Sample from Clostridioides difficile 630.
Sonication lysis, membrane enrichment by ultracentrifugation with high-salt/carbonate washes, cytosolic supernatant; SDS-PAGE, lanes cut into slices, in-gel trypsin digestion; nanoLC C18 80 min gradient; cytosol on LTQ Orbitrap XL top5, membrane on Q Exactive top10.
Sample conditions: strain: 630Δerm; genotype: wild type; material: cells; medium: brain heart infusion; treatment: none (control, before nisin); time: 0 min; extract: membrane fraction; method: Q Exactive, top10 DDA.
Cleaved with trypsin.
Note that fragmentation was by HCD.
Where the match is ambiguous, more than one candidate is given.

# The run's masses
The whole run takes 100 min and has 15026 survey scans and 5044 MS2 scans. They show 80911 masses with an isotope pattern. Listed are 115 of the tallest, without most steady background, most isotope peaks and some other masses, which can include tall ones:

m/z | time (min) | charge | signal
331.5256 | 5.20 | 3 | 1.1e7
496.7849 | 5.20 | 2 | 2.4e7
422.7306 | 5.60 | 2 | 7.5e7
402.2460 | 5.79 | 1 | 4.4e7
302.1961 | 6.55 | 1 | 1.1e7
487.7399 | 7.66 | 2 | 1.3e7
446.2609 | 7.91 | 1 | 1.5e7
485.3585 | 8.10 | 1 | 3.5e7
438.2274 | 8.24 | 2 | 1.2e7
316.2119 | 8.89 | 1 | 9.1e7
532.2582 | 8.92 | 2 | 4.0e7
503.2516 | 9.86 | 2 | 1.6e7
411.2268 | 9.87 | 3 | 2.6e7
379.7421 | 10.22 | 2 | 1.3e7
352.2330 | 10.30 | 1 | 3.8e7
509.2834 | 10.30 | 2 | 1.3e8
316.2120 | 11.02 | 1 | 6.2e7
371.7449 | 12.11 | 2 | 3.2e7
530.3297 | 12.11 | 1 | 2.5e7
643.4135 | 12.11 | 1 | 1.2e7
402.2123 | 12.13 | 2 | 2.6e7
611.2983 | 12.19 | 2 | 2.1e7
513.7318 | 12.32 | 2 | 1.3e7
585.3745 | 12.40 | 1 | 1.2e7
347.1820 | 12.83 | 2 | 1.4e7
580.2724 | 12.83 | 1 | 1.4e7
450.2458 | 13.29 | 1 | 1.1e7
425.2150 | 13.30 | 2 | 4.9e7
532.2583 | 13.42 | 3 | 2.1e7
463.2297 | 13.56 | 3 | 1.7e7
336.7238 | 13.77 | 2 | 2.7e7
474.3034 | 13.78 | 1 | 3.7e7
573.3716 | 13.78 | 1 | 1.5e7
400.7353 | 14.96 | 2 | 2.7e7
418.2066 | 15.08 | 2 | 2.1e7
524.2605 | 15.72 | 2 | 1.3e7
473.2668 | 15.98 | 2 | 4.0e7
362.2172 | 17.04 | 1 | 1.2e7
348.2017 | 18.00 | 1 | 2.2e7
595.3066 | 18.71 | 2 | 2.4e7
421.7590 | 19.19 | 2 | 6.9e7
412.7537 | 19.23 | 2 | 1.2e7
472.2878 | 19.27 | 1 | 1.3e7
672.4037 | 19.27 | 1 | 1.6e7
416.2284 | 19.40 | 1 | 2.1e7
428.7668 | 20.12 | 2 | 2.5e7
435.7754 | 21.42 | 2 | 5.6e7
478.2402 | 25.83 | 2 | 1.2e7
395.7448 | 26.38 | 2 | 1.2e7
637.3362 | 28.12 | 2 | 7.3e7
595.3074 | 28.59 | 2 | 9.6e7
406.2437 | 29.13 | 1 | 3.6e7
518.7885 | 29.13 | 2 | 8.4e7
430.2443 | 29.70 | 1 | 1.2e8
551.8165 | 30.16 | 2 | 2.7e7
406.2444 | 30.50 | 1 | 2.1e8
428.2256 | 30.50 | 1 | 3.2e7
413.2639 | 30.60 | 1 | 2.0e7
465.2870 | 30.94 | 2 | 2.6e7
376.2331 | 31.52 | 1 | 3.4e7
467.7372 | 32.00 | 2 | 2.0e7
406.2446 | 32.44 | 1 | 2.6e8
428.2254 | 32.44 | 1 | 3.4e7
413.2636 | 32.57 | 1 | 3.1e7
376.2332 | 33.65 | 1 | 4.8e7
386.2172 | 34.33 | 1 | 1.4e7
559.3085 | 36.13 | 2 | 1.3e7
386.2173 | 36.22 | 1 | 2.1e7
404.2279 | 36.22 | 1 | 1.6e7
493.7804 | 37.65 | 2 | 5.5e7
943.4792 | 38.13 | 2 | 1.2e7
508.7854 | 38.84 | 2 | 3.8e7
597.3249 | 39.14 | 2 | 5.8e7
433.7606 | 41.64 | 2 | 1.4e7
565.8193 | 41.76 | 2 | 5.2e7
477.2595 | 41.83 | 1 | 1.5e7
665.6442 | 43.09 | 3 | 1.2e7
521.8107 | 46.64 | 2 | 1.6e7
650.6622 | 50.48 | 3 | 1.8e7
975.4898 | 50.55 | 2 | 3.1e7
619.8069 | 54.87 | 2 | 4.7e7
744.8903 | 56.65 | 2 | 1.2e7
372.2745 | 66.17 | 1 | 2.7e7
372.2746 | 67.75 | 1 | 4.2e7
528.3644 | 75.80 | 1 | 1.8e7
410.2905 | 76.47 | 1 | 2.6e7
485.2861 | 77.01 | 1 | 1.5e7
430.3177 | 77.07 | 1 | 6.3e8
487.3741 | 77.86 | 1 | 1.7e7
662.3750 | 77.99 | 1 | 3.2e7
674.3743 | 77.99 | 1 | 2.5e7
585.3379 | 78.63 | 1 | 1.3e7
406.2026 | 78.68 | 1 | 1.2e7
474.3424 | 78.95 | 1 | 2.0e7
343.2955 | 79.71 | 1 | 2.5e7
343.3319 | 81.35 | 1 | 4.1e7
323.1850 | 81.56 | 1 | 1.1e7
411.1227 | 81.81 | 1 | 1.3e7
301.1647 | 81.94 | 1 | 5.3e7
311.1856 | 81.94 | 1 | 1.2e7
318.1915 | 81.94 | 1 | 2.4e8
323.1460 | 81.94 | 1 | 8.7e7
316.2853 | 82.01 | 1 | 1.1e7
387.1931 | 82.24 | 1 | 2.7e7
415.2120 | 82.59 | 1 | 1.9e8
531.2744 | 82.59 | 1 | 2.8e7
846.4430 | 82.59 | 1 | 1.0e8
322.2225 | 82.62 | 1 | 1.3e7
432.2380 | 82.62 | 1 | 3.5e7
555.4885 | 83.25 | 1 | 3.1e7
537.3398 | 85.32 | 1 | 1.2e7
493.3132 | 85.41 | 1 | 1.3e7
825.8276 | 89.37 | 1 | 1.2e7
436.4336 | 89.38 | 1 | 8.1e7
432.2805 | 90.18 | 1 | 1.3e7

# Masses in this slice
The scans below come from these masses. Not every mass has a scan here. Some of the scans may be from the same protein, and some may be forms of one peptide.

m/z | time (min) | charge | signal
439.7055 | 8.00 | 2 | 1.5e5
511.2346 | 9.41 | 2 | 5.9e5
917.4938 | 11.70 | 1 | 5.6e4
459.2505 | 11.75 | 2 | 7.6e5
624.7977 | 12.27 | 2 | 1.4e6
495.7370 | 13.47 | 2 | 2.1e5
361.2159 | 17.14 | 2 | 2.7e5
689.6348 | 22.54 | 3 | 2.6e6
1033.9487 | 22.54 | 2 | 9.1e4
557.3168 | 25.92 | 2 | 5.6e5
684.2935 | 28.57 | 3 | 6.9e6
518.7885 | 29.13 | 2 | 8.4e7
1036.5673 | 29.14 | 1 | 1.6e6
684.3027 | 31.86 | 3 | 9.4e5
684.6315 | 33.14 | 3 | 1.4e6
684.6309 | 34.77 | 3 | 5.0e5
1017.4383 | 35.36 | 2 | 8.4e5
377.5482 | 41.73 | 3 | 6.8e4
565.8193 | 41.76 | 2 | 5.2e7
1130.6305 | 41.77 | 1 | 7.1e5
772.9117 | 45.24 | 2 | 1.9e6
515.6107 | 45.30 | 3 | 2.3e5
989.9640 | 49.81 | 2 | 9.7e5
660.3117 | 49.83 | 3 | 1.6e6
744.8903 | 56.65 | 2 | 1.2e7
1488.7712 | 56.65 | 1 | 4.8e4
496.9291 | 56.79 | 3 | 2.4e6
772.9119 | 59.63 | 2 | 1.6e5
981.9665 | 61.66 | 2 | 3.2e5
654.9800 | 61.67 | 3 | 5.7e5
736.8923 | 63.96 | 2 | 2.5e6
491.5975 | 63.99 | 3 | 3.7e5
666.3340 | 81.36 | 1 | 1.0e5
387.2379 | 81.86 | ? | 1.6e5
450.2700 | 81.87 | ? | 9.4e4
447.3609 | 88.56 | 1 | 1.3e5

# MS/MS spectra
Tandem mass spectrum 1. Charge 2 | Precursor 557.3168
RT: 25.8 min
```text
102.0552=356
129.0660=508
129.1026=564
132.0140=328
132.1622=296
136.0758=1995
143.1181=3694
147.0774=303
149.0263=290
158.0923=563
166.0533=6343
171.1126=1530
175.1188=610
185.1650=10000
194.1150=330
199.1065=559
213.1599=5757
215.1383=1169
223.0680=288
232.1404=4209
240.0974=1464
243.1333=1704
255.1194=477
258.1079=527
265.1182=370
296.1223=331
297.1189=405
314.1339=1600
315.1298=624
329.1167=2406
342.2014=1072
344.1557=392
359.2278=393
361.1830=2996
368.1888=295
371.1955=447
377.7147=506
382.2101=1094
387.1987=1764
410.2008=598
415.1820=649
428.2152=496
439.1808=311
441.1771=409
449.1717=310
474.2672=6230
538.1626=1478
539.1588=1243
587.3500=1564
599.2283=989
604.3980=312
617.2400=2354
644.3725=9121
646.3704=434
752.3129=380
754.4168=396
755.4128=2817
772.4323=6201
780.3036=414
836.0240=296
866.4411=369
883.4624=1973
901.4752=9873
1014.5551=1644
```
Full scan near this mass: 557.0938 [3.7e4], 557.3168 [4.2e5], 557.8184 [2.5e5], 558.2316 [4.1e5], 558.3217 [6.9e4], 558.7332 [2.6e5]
Interpretation: VLEQGIIEGR 99%
Source protein: Magnesium-transporting ATPase, P-type 1 (mgtA, Q180M0)
What each peak is:
102.0552,imm E
143.1181,GI-CO internal
158.0923,y1-NH3
171.1126,GI internal
175.1188,y1
185.1650,a2
213.1599,b2
215.1383,LE-CO internal
232.1404,y2
240.0974,EQ-H2O internal
243.1333,LE internal
258.1079,EQ internal
297.1189,EQG-H2O internal
315.1298,EQG internal
342.2014,b3
344.1557,y3-NH3
361.1830,y3
371.1955,LEQ internal
377.7147,y7-H2O^2
428.2152,LEQG internal
474.2672,y4
587.3500,y5
644.3725,y6
754.4168,y7-H2O
772.4323,y7
883.4624,y8-H2O
901.4752,y8
1014.5551,y9

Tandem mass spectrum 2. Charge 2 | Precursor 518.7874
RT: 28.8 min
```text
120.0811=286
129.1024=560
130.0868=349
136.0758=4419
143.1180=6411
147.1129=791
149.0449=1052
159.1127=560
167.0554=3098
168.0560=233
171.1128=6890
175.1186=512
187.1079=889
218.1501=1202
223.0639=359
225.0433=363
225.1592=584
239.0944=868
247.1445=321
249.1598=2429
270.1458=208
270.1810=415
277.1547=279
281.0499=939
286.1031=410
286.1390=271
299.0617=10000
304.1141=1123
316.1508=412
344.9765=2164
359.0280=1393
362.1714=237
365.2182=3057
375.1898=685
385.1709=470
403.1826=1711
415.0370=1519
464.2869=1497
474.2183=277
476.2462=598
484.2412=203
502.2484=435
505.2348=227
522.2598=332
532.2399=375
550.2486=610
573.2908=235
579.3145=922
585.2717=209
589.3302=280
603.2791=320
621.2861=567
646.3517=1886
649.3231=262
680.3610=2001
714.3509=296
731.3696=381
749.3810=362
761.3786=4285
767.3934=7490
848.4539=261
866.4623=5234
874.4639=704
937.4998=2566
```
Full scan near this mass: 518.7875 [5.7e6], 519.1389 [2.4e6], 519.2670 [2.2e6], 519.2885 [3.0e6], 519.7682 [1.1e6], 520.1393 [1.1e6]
Interpretation: VAVSTDVFAK 99%
Source protein: Magnesium-transporting ATPase, P-type 1 (mgtA, Q180M0)
What each peak is:
120.0811,imm F
129.1024,y1-H2O
130.0868,y1-NH3
143.1180,a2
147.1129,y1
159.1127,VS-CO internal
171.1128,b2
187.1079,VS internal
218.1501,y2
247.1445,VF internal
270.1810,b3
286.1031,STD-H2O internal
304.1141,STD internal
316.1508,TDV internal
362.1714,DVF internal
365.2182,y3
403.1826,VSTD internal
464.2869,y4
573.2908,b6
579.3145,y5
680.3610,y6
749.3810,y7-H2O
767.3934,y7
848.4539,y8-H2O
866.4623,y8
937.4998,y9

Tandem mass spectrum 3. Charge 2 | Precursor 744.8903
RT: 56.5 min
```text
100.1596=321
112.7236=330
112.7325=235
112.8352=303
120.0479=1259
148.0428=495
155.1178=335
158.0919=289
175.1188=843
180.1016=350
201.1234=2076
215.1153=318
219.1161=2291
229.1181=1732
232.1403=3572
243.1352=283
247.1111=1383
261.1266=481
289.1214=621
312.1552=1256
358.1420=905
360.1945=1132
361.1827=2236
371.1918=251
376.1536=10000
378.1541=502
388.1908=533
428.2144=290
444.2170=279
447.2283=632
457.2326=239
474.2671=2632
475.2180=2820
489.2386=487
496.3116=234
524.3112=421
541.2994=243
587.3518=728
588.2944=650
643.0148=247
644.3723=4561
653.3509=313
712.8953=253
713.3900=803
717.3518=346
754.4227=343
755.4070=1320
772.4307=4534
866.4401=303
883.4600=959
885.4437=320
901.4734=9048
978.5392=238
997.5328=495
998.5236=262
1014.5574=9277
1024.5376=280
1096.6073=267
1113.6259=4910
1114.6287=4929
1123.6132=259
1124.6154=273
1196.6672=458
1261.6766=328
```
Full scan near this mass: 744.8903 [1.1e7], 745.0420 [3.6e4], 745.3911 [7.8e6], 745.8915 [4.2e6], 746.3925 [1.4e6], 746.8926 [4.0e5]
Against scan 1, the neutral mass is about 375.15 Da heavier. Recurring here: scan 1's y2, y3, y4, y5, y6, y7, y8 and y9. Moved by the same mass: scan 1's b3 to 717.3518 (b6 here).
Interpretation: DLM(ox)VLEQGIIEGR 99%
Source protein: Magnesium-transporting ATPase, P-type 1 (mgtA, Q180M0)
What each peak is:
158.0919,y1-NH3
175.1188,y1
201.1234,a2
215.1153,y2-NH3
219.1161,M(ox)V-CO internal
229.1181,b2
232.1403,y2
243.1352,LE internal
247.1111,M(ox)V internal
261.1266,LM(ox) internal
312.1552,b3-CH4SO
358.1420,b3-H2O
360.1945,LM(ox)V internal
361.1827,y3
371.1918,LEQ internal
376.1536,b3
428.2144,LEQG internal
447.2283,a4
474.2671,y4
475.2180,b4
489.2386,M(ox)VLE internal
524.3112,b5-CH4SO
587.3518,y5
644.3723,y6
653.3509,b6-CH4SO
712.8953,prec-CH4SO^2
717.3518,b6
754.4227,y7-H2O
755.4070,y7-NH3
772.4307,y7
883.4600,y8-H2O
901.4734,y8
997.5328,y9-NH3
1014.5574,y9
1096.6073,y10-NH3
1113.6259,y10
1114.6287,y10 iso1
1196.6672,y11-CH4SO

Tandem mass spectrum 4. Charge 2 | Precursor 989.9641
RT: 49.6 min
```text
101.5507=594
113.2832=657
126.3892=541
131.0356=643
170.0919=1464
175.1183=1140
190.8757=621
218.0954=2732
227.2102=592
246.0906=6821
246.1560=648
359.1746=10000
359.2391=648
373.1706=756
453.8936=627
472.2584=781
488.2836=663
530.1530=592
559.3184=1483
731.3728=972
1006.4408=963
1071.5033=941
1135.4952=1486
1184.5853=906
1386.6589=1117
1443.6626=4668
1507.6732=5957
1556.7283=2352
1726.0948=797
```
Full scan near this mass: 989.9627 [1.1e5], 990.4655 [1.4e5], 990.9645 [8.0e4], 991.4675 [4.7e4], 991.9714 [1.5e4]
Interpretation: NMLLGSDLEQM(ox)GDAELAR 99%
Source protein: Magnesium-transporting ATPase, P-type 1 (mgtA, Q180M0)
What each peak is:
175.1183,y1
218.0954,a2
246.0906,b2
246.1560,y2
359.1746,b3
359.2391,y3
373.1706,LGSD internal
472.2584,b4
488.2836,y4
559.3184,y5
731.3728,y7
1071.5033,y10-CH4SO
1135.4952,y10
1184.5853,y11-CH4SO
1443.6626,y14-CH4SO
1507.6732,y14

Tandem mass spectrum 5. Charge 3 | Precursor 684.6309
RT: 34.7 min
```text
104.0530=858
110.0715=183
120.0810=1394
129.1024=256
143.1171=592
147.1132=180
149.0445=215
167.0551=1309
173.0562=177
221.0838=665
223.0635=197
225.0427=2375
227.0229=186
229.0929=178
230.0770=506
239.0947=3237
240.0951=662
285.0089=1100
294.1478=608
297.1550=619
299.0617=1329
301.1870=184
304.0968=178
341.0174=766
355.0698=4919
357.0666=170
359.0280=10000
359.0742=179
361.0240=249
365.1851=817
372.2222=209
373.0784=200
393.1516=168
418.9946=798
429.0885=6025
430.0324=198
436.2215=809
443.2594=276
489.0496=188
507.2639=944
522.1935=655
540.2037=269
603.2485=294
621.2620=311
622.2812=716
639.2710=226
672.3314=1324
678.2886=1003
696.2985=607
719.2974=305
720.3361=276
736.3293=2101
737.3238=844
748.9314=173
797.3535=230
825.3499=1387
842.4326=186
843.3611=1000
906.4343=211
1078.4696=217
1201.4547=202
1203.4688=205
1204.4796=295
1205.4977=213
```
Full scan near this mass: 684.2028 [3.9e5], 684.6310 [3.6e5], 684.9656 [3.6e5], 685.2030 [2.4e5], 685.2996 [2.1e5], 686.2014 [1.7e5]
Interpretation: EN(deam)GHTVGFMGDGINDAAAM(ox)K 90%
Source protein: Magnesium-transporting ATPase, P-type 1 (mgtA, Q180M0)
What each peak is:
104.0530,imm M
110.0715,imm H
120.0810,imm F
129.1024,y1-H2O
147.1132,y1
230.0770,GDG internal
294.1478,y2
301.1870,y3-CH4SO
304.0968,MGD internal
365.1851,y3
372.2222,y4-CH4SO
436.2215,y4
443.2594,y5-CH4SO
507.2639,y5
522.1935,b5-H2O
540.2037,b5
621.2620,b6-H2O
622.2812,y6
639.2710,b6
672.3314,y7-CH4SO
678.2886,b7-H2O
696.2985,b7
719.2974,y7-NH3
736.3293,y7
825.3499,b8-H2O
842.4326,y9-CH4SO
843.3611,b8
906.4343,y9
1078.4696,y11
1203.4688,b12
1204.4796,b12 iso1

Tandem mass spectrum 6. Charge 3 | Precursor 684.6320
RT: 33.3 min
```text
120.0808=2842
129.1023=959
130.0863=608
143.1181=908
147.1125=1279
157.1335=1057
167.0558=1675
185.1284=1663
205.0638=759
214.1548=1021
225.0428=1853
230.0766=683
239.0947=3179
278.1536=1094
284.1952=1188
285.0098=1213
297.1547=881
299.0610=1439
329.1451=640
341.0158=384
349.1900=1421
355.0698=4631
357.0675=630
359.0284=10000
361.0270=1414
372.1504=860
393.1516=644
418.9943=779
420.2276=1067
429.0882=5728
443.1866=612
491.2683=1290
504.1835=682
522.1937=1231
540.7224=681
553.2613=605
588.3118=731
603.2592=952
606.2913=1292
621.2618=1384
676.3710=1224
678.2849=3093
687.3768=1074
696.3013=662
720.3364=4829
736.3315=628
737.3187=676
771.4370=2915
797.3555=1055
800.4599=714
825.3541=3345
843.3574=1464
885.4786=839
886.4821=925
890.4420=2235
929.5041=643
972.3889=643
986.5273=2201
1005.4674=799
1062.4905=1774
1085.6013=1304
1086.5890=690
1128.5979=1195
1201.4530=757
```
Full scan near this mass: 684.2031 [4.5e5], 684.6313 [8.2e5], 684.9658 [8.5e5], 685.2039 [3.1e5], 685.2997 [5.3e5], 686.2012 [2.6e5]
Same precursor as scan 5. A modification may sit on another residue here, which would move the fragments between the two sites. Shared peaks include that scan's b7, b8 and y1.
Interpretation: EN(deam)GHTVGFM(ox)GDGINDAAAMK 90%
Source protein: Magnesium-transporting ATPase, P-type 1 (mgtA, Q180M0)
What each peak is:
120.0808,imm F
129.1023,y1-H2O
130.0863,y1-NH3
147.1125,y1
230.0766,GDG internal
278.1536,y2
329.1451,DAAA internal
349.1900,y3
372.1504,NDAA internal
420.2276,y4
491.2683,y5
522.1937,b5-H2O
606.2913,y6
621.2618,b6-H2O
678.2849,b7-H2O
696.3013,b7
720.3364,y7
825.3541,b8-H2O
843.3574,b8
890.4420,y9
972.3889,b9-H2O
1005.4674,y10
1062.4905,y11
1201.4530,b12-H2O

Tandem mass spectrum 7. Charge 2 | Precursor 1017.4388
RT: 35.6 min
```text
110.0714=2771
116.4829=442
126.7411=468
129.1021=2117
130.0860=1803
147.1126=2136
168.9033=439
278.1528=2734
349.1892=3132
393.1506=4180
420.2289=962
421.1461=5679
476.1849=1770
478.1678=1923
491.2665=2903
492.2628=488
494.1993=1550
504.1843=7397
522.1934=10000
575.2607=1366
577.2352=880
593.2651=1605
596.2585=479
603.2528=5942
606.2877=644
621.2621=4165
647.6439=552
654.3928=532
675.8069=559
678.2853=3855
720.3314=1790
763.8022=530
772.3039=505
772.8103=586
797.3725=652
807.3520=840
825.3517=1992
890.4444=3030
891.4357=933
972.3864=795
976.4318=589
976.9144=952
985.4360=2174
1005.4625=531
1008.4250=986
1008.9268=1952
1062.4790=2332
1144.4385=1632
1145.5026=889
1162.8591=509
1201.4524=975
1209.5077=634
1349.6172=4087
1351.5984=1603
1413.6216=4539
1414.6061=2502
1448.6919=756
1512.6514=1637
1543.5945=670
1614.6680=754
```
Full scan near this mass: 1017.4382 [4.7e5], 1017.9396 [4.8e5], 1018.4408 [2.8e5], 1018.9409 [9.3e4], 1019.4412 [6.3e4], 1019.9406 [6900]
Compared with scan 5, this peptide measures about 18.01 Da lighter. Recurring here: scan 5's y1. Moved by the same mass: that scan's b5 to 522.1934, b6 to 621.2621, b7 to 678.2853, b8 to 825.3517.
Interpretation: EN(-nh3)GHTVGFM(ox)GDGINDAAAMK 70%
Source protein: Magnesium-transporting ATPase, P-type 1 (mgtA, Q180M0), if the peptide is right
What each peak is:
110.0714,imm H
129.1021,y1-H2O
130.0860,y1-NH3
147.1126,y1
278.1528,y2
349.1892,y3
393.1506,a4
420.2289,y4
421.1461,b4
491.2665,y5
494.1993,a5
504.1843,b5-H2O
522.1934,b5
593.2651,a6
596.2585,y12-H2O^2
603.2528,b6-H2O
606.2877,y6
621.2621,b6
678.2853,b7
720.3314,y7
763.8022,b15-NH3^2
772.3039,b15^2
772.8103,b15^2 iso1
807.3520,b8-H2O
825.3517,b8
890.4444,y9
972.3864,b9
985.4360,prec-CH4SO^2
1005.4625,y10
1008.4250,prec-H2O^2
1008.9268,prec-NH3^2
1062.4790,y11
1144.4385,b11
1201.4524,b12
1209.5077,y12
1349.6172,y14-CH4SO
1413.6216,y14
1543.5945,b15
1614.6680,b16

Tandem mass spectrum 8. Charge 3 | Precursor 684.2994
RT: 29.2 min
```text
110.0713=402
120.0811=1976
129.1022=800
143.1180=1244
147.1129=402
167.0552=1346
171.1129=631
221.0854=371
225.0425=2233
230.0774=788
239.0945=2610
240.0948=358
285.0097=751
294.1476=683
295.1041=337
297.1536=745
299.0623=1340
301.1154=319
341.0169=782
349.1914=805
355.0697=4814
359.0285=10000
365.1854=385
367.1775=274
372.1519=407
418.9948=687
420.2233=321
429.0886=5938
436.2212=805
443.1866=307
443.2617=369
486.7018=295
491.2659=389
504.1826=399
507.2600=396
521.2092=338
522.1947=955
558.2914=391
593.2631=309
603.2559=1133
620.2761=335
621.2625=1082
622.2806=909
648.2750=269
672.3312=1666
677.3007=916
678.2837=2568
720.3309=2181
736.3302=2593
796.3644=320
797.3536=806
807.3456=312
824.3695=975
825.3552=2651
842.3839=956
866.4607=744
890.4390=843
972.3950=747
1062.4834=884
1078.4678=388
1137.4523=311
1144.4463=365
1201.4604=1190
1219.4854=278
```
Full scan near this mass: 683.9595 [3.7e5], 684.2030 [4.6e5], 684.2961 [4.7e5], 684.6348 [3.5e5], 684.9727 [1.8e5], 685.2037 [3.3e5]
Compared with scan 5, this peptide measures about 0.99 Da lighter. Recurring here: scan 5's y1, y2, y3, y4, y5, y6, y7 and y11. Shifted by that mass: scan 5's b8 to 842.3839.
Interpretation: ENGHTVGFMGDGINDAAAM(ox)K 65%; alternatively ENGHTVGFM(ox)GDGINDAAAMK 20%
The doubt is over which residue is modified.
Source protein: Magnesium-transporting ATPase, P-type 1 (mgtA, Q180M0)
What each peak is under the best match:
110.0713,imm H
120.0811,imm F
129.1022,y1-H2O
147.1129,y1
230.0774,GDG internal
294.1476,y2
301.1154,b3
365.1854,y3
372.1519,NDAA internal
436.2212,y4
443.2617,y5-CH4SO
507.2600,y5
521.2092,b5-H2O
522.1947,b5-NH3
558.2914,y6-CH4SO
620.2761,b6-H2O
621.2625,b6-NH3
622.2806,y6
672.3312,y7-CH4SO
677.3007,b7-H2O
678.2837,b7-NH3
736.3302,y7
824.3695,b8-H2O
825.3552,b8-NH3
842.3839,b8
1078.4678,y11

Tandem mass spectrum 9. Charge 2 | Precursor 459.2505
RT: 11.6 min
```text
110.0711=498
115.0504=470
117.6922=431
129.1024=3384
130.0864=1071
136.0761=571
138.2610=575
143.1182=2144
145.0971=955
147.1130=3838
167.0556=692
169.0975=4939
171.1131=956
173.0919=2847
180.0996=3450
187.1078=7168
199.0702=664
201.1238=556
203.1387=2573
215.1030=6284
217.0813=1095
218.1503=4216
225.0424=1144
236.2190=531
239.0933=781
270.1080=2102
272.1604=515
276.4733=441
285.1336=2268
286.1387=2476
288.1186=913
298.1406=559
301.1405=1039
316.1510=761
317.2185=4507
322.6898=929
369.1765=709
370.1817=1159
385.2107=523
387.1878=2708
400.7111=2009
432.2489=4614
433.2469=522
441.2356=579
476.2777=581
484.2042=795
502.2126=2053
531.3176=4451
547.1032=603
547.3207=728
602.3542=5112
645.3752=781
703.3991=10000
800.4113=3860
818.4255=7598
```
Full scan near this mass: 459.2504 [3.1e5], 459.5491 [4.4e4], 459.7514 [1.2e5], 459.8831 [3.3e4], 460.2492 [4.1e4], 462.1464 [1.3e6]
Interpretation: VDTAVDVAK 99%
Source protein: Magnesium-transporting ATPase, P-type 1 (mgtA, Q180M0)
What each peak is:
129.1024,y1-H2O
130.0864,y1-NH3
143.1182,AV-CO internal
145.0971,TA-CO internal
147.1130,y1
171.1131,AV internal
173.0919,TA internal
187.1078,a2
199.0702,DT-H2O internal
201.1238,y2-NH3
215.1030,b2
217.0813,DT internal
218.1503,y2
270.1080,DTA-H2O internal
272.1604,TAV internal
286.1387,AVD internal
288.1186,DTA internal
298.1406,b3-H2O
316.1510,b3
317.2185,y3
369.1765,b4-H2O
385.2107,AVDV internal
387.1878,b4
400.7111,y8-H2O^2
432.2489,y4
531.3176,y5
602.3542,y6
703.3991,y7
800.4113,y8-H2O
818.4255,y8

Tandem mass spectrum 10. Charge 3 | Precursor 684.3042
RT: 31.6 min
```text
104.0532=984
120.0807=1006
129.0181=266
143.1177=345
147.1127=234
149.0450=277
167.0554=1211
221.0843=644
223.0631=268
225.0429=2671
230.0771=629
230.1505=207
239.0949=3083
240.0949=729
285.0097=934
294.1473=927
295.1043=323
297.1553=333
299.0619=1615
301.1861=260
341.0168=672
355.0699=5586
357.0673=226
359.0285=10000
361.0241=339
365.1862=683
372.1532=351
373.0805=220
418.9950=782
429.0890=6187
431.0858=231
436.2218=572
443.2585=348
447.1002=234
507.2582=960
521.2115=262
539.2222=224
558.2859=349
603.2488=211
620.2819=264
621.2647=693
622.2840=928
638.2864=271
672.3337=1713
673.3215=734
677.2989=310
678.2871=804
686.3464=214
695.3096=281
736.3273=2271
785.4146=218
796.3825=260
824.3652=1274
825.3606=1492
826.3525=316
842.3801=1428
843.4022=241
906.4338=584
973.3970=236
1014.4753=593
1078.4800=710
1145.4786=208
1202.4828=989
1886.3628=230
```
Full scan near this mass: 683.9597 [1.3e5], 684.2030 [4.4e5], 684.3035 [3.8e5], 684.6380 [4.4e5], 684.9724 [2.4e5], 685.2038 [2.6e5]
Against scan 5, this peptide measures about 0.98 Da lighter. Shared peaks include scan 5's y2, y3, y4, y5, y6, y7, y9 and y11. Shifted by that mass: that scan's b5 to 539.2222, b6 to 638.2864, b7 to 695.3096, b8 to 842.3801, b12 to 1202.4828.
Interpretation: ENGHTVGFMGDGINDAAAM(ox)K 99%
Source protein: Magnesium-transporting ATPase, P-type 1 (mgtA, Q180M0)
What each peak is:
104.0532,imm M
120.0807,imm F
147.1127,y1
230.0771,GDG internal
230.1505,y2-CH4SO
294.1473,y2
301.1861,y3-CH4SO
365.1862,y3
372.1532,NDAA internal
436.2218,y4
443.2585,y5-CH4SO
507.2582,y5
521.2115,b5-H2O
539.2222,b5
558.2859,y6-CH4SO
620.2819,b6-H2O
621.2647,b6-NH3
622.2840,y6
638.2864,b6
672.3337,y7-CH4SO
677.2989,b7-H2O
695.3096,b7
736.3273,y7
785.4146,y8-CH4SO
824.3652,b8-H2O
842.3801,b8
906.4338,y9
1078.4800,y11
1202.4828,b12

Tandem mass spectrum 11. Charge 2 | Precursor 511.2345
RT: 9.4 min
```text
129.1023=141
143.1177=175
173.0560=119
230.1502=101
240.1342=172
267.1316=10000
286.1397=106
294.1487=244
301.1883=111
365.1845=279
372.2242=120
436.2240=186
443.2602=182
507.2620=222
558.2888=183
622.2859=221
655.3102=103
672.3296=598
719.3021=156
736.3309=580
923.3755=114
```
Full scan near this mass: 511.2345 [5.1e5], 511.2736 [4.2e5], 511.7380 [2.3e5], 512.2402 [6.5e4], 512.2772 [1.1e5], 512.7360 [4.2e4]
Against scan 10, the neutral mass is about 1029.44 Da lighter. Shared peaks include scan 10's y2, y3, y4, y5, y6 and y7.
Interpretation: DGINDAAAM(ox)K 90%
Source protein: Magnesium-transporting ATPase, P-type 1 (mgtA, Q180M0)
What each peak is:
129.1023,y1-H2O
173.0560,b2
230.1502,y2-CH4SO
286.1397,b3
294.1487,y2
301.1883,y3-CH4SO
365.1845,y3
372.2242,y4-CH4SO
436.2240,y4
443.2602,y5-CH4SO
507.2620,y5
558.2888,y6-CH4SO
622.2859,y6
672.3296,y7-CH4SO
719.3021,y7-NH3
736.3309,y7

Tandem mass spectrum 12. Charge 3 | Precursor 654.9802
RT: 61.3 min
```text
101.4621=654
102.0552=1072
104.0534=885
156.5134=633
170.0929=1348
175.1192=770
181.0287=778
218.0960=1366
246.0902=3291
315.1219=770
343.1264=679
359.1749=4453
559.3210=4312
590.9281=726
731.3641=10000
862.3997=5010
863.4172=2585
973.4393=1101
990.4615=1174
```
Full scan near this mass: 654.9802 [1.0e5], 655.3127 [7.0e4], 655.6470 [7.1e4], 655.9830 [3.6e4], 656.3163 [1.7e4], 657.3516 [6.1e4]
Relative to scan 4, the neutral mass is about 15.99 Da lighter. Shared peaks include that scan's b2, b3, y1, y5 and y7.
Interpretation: NMLLGSDLEQMGDAELAR 90%
Source protein: Magnesium-transporting ATPase, P-type 1 (mgtA, Q180M0)
What each peak is:
102.0552,imm E
104.0534,imm M
175.1192,y1
218.0960,a2
246.0902,b2
359.1749,b3
559.3210,y5
731.3641,y7
862.3997,y8
973.4393,y9-NH3
990.4615,y9

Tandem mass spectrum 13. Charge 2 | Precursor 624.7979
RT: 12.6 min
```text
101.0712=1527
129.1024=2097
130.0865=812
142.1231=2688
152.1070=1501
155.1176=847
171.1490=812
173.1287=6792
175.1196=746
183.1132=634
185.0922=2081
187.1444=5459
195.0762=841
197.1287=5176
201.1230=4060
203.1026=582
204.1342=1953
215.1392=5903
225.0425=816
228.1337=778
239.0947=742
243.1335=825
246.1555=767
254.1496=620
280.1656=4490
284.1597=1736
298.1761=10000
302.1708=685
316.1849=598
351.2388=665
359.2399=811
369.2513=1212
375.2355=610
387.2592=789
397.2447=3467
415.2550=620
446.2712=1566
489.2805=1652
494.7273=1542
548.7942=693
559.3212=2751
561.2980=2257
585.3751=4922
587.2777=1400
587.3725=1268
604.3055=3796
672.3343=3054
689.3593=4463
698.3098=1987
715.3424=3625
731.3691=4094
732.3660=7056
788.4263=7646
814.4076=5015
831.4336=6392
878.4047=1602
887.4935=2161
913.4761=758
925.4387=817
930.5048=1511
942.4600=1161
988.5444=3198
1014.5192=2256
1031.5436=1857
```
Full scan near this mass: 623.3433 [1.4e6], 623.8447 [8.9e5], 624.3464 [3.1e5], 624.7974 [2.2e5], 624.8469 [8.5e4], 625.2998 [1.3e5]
Against scan 4, the neutral mass is about 730.33 Da lighter. Recurring here: scan 4's y1, y2, y3, y5 and y7.
Interpretation: LEQM(ox)GDAELAR 90%
Source protein: Magnesium-transporting ATPase, P-type 1 (mgtA, Q180M0)
What each peak is:
101.0712,imm Q
175.1196,y1
215.1392,a2
243.1335,b2
246.1555,y2
280.1656,y5^2
359.2399,y3
494.7273,y9-H2O^2
559.3212,y5
731.3691,y7
814.4076,y8-CH4SO
878.4047,y8
942.4600,y9-CH4SO

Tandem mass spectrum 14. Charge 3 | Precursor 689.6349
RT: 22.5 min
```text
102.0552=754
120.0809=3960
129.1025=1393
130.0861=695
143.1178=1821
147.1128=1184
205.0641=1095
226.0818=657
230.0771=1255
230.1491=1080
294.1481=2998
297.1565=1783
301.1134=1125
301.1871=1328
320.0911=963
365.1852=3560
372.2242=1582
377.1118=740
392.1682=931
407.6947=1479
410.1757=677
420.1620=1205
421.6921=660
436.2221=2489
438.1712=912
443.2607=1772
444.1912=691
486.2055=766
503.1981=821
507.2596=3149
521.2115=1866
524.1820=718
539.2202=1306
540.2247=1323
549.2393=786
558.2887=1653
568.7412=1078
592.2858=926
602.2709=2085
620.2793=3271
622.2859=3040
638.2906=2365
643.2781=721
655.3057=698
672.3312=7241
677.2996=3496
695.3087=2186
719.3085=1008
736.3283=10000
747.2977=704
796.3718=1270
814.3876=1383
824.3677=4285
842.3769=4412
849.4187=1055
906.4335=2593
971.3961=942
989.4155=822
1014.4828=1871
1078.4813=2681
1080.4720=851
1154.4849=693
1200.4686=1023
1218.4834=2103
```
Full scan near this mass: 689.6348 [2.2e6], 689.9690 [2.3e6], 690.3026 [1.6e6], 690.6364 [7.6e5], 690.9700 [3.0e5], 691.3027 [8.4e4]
Relative to scan 10, this peptide measures about 15.99 Da heavier. Shared peaks include scan 10's y2, y3, y4, y5, y6, y7, y9 and y11. Shifted by that mass: that scan's b12 to 1218.4834.
Interpretation: ENGHTVGFM(ox)GDGINDAAAM(ox)K 99%
Source protein: Magnesium-transporting ATPase, P-type 1 (mgtA, Q180M0)
What each peak is:
102.0552,a1
120.0809,imm F
129.1025,y1-H2O
130.0861,y1-NH3
147.1128,y1
205.0641,M(ox)G internal
226.0818,b2-H2O
230.0771,ND internal
230.1491,y2-CH4SO
294.1481,y2
301.1134,b3
301.1871,y3-CH4SO
320.0911,M(ox)GD internal
365.1852,y3
372.2242,y4-CH4SO
377.1118,M(ox)GDG internal
410.1757,a4
420.1620,b4-H2O
421.6921,b8^2
436.2221,y4
438.1712,b4
443.2607,y5-CH4SO
486.2055,b9-H2O^2
507.2596,y5
521.2115,b5-H2O
539.2202,b5
558.2887,y6-CH4SO
620.2793,b6-H2O
622.2859,y6
638.2906,b6
672.3312,y7-CH4SO
677.2996,b7-H2O
695.3087,b7
719.3085,y7-NH3
736.3283,y7
814.3876,a8
824.3677,b8-H2O
842.3769,b8
849.4187,y8
906.4335,y9
971.3961,b9-H2O
989.4155,b9
1014.4828,y11-CH4SO
1078.4813,y11
1154.4849,b12-CH4SO
1200.4686,b12-H2O
1218.4834,b12

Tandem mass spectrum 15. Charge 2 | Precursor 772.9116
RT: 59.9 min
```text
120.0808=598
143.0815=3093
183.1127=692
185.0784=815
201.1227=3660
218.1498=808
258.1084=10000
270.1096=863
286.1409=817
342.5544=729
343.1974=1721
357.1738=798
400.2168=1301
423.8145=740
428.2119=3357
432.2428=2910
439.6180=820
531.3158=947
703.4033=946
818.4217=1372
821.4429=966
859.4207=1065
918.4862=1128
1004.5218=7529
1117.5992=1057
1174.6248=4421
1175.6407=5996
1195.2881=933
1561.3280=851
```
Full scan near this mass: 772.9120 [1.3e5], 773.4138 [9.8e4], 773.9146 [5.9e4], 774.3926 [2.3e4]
Relative to scan 9, the neutral mass is about 627.32 Da heavier. The peaks in common include that scan's y2, y4, y5, y7 and y8.
Interpretation: AADIGISVDTAVDVAK 99%
Source protein: Magnesium-transporting ATPase, P-type 1 (mgtA, Q180M0)
What each peak is:
143.0815,b2
201.1227,y2-NH3
218.1498,y2
258.1084,b3
286.1409,DIG internal
357.1738,ADIG internal
400.2168,a5
428.2119,b5
432.2428,y4
531.3158,y5
703.4033,y7
818.4217,y8
1004.5218,y10
1117.5992,y11
1174.6248,y12

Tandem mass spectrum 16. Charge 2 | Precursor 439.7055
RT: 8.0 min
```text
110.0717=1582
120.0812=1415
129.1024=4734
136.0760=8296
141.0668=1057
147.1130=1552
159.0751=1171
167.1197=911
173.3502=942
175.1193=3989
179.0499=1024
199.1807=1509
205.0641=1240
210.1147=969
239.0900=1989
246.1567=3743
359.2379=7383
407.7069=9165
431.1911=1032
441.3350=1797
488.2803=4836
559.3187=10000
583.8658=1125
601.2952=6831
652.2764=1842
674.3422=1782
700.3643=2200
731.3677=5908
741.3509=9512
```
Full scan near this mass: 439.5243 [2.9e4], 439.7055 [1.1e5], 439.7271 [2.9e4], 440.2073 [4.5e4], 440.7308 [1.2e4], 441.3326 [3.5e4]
Against scan 13, the neutral mass is about 370.18 Da lighter. Shared peaks include scan 13's y1, y2, y3, y5 and y7.
Interpretation: M(ox)GDAELAR 99%
Source protein: Magnesium-transporting ATPase, P-type 1 (mgtA, Q180M0)
What each peak is:
141.0668,b2-CH4SO
175.1193,y1
205.0641,b2
246.1567,y2
359.2379,y3
407.7069,prec-CH4SO^2
431.1911,prec-NH3^2
488.2803,y4
559.3187,y5
674.3422,y6
731.3677,y7

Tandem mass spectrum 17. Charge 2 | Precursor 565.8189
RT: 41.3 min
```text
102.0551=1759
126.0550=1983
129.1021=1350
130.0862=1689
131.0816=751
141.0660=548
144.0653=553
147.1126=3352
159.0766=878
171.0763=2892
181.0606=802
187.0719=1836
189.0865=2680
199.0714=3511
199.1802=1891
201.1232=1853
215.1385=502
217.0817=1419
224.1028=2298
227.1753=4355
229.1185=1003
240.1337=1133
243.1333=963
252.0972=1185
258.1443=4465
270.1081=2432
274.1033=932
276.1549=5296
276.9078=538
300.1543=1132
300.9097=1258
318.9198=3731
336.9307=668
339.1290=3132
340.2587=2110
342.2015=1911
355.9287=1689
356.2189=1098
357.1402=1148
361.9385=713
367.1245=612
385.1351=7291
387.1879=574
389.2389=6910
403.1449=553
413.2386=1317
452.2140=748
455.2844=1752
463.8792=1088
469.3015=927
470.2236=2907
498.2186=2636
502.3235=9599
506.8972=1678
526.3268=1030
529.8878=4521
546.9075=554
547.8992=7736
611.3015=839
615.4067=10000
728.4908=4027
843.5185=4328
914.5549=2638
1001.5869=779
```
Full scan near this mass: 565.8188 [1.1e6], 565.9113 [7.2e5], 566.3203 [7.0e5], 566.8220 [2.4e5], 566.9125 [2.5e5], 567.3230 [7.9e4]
Interpretation: ESADIILLEK 99%
Source protein: Magnesium-transporting ATPase, P-type 1 (mgtA, Q180M0)
What each peak is:
102.0551,a1
129.1021,y1-H2O
130.0862,y1-NH3
131.0816,SA-CO internal
141.0660,SA-H2O internal
147.1126,y1
159.0766,SA internal
187.0719,AD internal
189.0865,a2
199.0714,b2-H2O
199.1802,II-CO internal
201.1232,DI-CO internal
215.1385,LE-CO internal
217.0817,b2
227.1753,II internal
229.1185,DI internal
243.1333,LE internal
258.1443,y2-H2O
270.1081,b3-H2O
274.1033,SAD internal
276.1549,y2
300.1543,ADI internal
340.2587,IIL internal
342.2015,DII internal
356.2189,LLE internal
385.1351,b4-H2O
387.1879,SADI internal
389.2389,y3
403.1449,b4
413.2386,ADII internal
455.2844,DIIL internal
469.3015,ILLE internal
498.2186,b5-H2O
502.3235,y4
611.3015,b6-H2O
615.4067,y5
728.4908,y6
843.5185,y7
914.5549,y8
1001.5869,y9

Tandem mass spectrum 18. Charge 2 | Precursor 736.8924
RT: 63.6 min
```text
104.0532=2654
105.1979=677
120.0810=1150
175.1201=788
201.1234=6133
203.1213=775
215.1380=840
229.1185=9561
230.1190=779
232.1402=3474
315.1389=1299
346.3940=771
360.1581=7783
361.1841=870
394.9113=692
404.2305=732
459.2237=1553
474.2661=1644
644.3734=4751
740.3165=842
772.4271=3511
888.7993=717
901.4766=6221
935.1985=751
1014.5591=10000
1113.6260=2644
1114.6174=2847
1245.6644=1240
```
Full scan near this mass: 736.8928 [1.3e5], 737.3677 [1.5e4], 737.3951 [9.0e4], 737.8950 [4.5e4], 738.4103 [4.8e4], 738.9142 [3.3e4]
Relative to scan 3, the neutral mass is about 16.00 Da lighter. Shared peaks include scan 3's y2, y3, y4, y6, y7, y8, y9 and y10. Shifted by that mass: scan 3's b3 to 360.1581, b4 to 459.2237.
Interpretation: DLMVLEQGIIEGR 99%
Source protein: Magnesium-transporting ATPase, P-type 1 (mgtA, Q180M0)
What each peak is:
104.0532,imm M
175.1201,y1
201.1234,a2
229.1185,b2
230.1190,b2 iso1
232.1402,y2
360.1581,b3
361.1841,y3
459.2237,b4
474.2661,y4
644.3734,y6
772.4271,y7
901.4766,y8
1014.5591,y9
1113.6260,y10

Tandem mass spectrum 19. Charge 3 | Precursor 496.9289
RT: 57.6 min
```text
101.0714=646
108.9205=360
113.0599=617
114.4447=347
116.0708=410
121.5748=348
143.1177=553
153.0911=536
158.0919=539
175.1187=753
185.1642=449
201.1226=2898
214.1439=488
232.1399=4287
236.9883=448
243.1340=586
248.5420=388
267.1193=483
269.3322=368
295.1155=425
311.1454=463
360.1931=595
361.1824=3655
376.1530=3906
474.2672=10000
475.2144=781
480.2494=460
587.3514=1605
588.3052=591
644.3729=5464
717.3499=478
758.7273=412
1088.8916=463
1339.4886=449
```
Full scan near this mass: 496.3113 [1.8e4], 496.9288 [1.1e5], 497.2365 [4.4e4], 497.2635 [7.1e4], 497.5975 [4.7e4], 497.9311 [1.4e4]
Same neutral mass as scan 3, in a different charge state. Shared peaks include scan 3's b3, b6, y1, y2, y3, y4, y5 and y6.
Interpretation: DLM(ox)VLEQGIIEGR 99%
Source protein: Magnesium-transporting ATPase, P-type 1 (mgtA, Q180M0)
What each peak is:
101.0714,imm Q
158.0919,y1-NH3
175.1187,y1
201.1226,a2
232.1399,y2
243.1340,LE internal
360.1931,LM(ox)V internal
361.1824,y3
376.1530,b3
474.2672,y4
587.3514,y5
588.3052,b5
644.3729,y6
717.3499,b6

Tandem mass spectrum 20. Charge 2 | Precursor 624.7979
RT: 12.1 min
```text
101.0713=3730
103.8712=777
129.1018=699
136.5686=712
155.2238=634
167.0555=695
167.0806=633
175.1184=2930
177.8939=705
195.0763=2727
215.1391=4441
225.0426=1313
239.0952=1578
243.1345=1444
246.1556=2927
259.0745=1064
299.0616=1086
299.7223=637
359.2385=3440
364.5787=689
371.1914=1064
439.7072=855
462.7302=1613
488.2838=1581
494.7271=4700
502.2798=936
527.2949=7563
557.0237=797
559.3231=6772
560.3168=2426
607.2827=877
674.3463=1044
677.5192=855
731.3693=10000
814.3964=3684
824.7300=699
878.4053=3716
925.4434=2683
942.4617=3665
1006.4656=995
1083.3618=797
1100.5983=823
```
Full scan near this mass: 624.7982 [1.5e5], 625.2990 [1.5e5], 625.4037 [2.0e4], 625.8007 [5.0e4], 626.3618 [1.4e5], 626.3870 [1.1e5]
Same precursor as scan 13. The peaks in common include scan 13's b2, y1, y2, y3, y5, y7 and y8.
Interpretation: LEQM(ox)GDAELAR 99%
Source protein: Magnesium-transporting ATPase, P-type 1 (mgtA, Q180M0)
What each peak is:
101.0713,imm Q
175.1184,y1
215.1391,a2
243.1345,b2
246.1556,y2
359.2385,y3
371.1914,b3
439.7072,y8^2
488.2838,y4
494.7271,y9-H2O^2
559.3231,y5
674.3463,y6
731.3693,y7
878.4053,y8
942.4617,y9-CH4SO
1006.4656,y9

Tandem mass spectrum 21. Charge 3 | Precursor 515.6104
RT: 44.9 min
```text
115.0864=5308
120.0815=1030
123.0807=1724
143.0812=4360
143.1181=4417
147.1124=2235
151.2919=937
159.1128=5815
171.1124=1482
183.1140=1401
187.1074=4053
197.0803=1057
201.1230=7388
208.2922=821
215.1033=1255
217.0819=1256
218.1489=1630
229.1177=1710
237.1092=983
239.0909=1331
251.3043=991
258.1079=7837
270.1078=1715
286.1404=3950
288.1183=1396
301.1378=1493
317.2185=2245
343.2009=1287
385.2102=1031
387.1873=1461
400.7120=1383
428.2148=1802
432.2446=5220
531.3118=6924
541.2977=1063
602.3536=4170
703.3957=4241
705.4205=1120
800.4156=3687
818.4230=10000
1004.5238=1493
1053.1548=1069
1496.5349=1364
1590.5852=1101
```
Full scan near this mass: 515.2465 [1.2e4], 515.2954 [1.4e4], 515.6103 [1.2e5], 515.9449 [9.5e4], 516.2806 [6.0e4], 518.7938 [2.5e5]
Same neutral mass as scan 15, at another charge, but 15 min earlier. Recurring here: that scan's b3, b5, y2, y4, y5, y7, y8 and y10.
Interpretation: AADIGISVDTAVDVAK 99%
Source protein: Magnesium-transporting ATPase, P-type 1 (mgtA, Q180M0)
What each peak is:
115.0864,a2
143.0812,b2
143.1181,IG-CO internal
147.1124,y1
159.1128,y3^2
171.1124,IG internal
187.1074,SV internal
201.1230,y2-NH3
215.1033,VD internal
217.0819,DT internal
218.1489,y2
229.1177,DI internal
258.1079,b3
270.1078,DTA-H2O internal
286.1404,DIG internal
288.1183,DTA internal
317.2185,y3
343.2009,y7-H2O^2
385.2102,AVDV internal
387.1873,VDTA internal
400.7120,y8-H2O^2
428.2148,b5
432.2446,y4
531.3118,y5
541.2977,b6
602.3536,y6
703.3957,y7
800.4156,y8-H2O
818.4230,y8
1004.5238,y10

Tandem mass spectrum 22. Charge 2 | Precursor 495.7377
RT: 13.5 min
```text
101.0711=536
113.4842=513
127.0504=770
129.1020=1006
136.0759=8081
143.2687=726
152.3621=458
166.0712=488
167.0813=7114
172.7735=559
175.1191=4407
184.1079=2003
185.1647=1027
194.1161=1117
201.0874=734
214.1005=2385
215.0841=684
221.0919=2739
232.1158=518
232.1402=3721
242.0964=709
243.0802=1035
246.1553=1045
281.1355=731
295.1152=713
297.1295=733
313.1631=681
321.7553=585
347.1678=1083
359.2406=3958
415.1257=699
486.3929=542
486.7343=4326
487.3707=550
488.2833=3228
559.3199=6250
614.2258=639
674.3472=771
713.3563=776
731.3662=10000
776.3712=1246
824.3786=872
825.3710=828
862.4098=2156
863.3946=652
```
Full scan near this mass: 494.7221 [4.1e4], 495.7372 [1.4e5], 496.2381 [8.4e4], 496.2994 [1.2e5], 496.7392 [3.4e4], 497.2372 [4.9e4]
Compared with scan 12, this peptide measures about 972.46 Da lighter. Shared peaks include that scan's y1, y5, y7 and y8.
Interpretation: QMGDAELAR 99%
Source protein: Magnesium-transporting ATPase, P-type 1 (mgtA, Q180M0)
What each peak is:
101.0711,a1
175.1191,y1
201.0874,AE internal
242.0964,b2-H2O
243.0802,b2-NH3
246.1553,y2
359.2406,y3
415.1257,b4-NH3
486.7343,prec-H2O^2
488.2833,y4
559.3199,y5
614.2258,b6-H2O
674.3472,y6
713.3563,y7-H2O
731.3662,y7
862.4098,y8

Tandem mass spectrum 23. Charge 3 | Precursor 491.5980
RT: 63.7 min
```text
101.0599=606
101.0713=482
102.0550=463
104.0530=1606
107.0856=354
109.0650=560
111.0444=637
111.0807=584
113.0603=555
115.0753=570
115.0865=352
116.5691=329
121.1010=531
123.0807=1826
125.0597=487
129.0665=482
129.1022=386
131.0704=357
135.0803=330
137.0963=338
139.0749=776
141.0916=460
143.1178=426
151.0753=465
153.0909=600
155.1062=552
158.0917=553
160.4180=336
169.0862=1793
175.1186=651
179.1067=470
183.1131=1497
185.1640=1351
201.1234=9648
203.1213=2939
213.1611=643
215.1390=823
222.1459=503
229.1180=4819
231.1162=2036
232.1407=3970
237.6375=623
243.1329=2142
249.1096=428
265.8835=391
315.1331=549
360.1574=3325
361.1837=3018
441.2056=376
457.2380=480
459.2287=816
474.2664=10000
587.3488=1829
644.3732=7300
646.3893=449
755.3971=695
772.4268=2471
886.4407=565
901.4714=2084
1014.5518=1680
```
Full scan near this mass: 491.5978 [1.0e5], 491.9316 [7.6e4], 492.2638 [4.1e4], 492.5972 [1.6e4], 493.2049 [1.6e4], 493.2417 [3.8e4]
The same neutral mass as scan 18, in a different charge state and at about the same time. The peaks in common include scan 18's y1, y2, y3, y4, y6, y7, y8 and y9.
Interpretation: DLMVLEQGIIEGR 99%
Source protein: Magnesium-transporting ATPase, P-type 1 (mgtA, Q180M0)
What each peak is:
101.0713,imm Q
102.0550,imm E
104.0530,imm M
158.0917,y1-NH3
175.1186,y1
185.1640,VL-CO internal
201.1234,a2
203.1213,MV-CO internal
213.1611,VL internal
215.1390,LE-CO internal
229.1180,b2
231.1162,MV internal
232.1407,y2
237.6375,y4^2
243.1329,LE internal
360.1574,b3
361.1837,y3
457.2380,y4-NH3
459.2287,b4
474.2664,y4
587.3488,y5
644.3732,y6
755.3971,y7-NH3
772.4268,y7
886.4407,b8
901.4714,y8
1014.5518,y9

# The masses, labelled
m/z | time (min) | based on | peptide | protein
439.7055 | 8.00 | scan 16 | M(ox)GDAELAR | mgtA
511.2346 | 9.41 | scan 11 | DGINDAAAM(ox)K | mgtA
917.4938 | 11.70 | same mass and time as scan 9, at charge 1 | VDTAVDVAK | mgtA
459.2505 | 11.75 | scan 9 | VDTAVDVAK | mgtA
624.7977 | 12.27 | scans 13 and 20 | LEQM(ox)GDAELAR | mgtA
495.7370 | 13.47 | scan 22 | QMGDAELAR | mgtA
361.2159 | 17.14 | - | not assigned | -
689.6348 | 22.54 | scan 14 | ENGHTVGFM(ox)GDGINDAAAM(ox)K | mgtA
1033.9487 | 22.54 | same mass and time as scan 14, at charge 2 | ENGHTVGFM(ox)GDGINDAAAM(ox)K | mgtA
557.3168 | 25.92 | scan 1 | VLEQGIIEGR | mgtA
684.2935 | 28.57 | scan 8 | ENGHTVGFMGDGINDAAAM(ox)K (site uncertain) | mgtA
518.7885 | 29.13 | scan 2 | VAVSTDVFAK | mgtA
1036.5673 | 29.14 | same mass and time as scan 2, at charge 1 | VAVSTDVFAK | mgtA
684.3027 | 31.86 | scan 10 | ENGHTVGFMGDGINDAAAM(ox)K | mgtA
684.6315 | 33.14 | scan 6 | EN(deam)GHTVGFM(ox)GDGINDAAAMK | mgtA
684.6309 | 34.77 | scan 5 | EN(deam)GHTVGFMGDGINDAAAM(ox)K | mgtA
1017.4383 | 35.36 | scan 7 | EN(-nh3)GHTVGFM(ox)GDGINDAAAMK (uncertain) | mgtA, if the peptide is right
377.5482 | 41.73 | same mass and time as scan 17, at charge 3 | ESADIILLEK | mgtA
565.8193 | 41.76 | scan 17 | ESADIILLEK | mgtA
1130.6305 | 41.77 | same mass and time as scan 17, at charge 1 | ESADIILLEK | mgtA
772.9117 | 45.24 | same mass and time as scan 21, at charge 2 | AADIGISVDTAVDVAK | mgtA
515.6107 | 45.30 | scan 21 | AADIGISVDTAVDVAK | mgtA
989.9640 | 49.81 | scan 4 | NMLLGSDLEQM(ox)GDAELAR | mgtA
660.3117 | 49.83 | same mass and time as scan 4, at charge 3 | NMLLGSDLEQM(ox)GDAELAR | mgtA
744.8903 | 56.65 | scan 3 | DLM(ox)VLEQGIIEGR | mgtA
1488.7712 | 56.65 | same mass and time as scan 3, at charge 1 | DLM(ox)VLEQGIIEGR | mgtA
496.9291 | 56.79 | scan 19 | DLM(ox)VLEQGIIEGR | mgtA
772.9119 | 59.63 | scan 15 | AADIGISVDTAVDVAK | mgtA
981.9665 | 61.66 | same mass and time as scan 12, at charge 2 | NMLLGSDLEQMGDAELAR | mgtA
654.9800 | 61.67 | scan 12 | NMLLGSDLEQMGDAELAR | mgtA
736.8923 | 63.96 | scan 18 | DLMVLEQGIIEGR | mgtA
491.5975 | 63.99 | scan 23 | DLMVLEQGIIEGR | mgtA
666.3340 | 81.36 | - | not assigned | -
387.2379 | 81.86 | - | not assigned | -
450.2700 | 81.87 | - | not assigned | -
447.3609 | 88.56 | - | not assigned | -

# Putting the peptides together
- Scans 1, 2, 3, 4, 5, 6, 8, 9, 10, 11, 12, 13, 14, 15, 16, 17, 18, 19, 20, 21, 22 and 23: 12 peptides of Magnesium-transporting ATPase, P-type 1 (mgtA, Q180M0). These scans cover residues 588-615 and 630-688 of its 921 residues. Scan 7 may belong here too.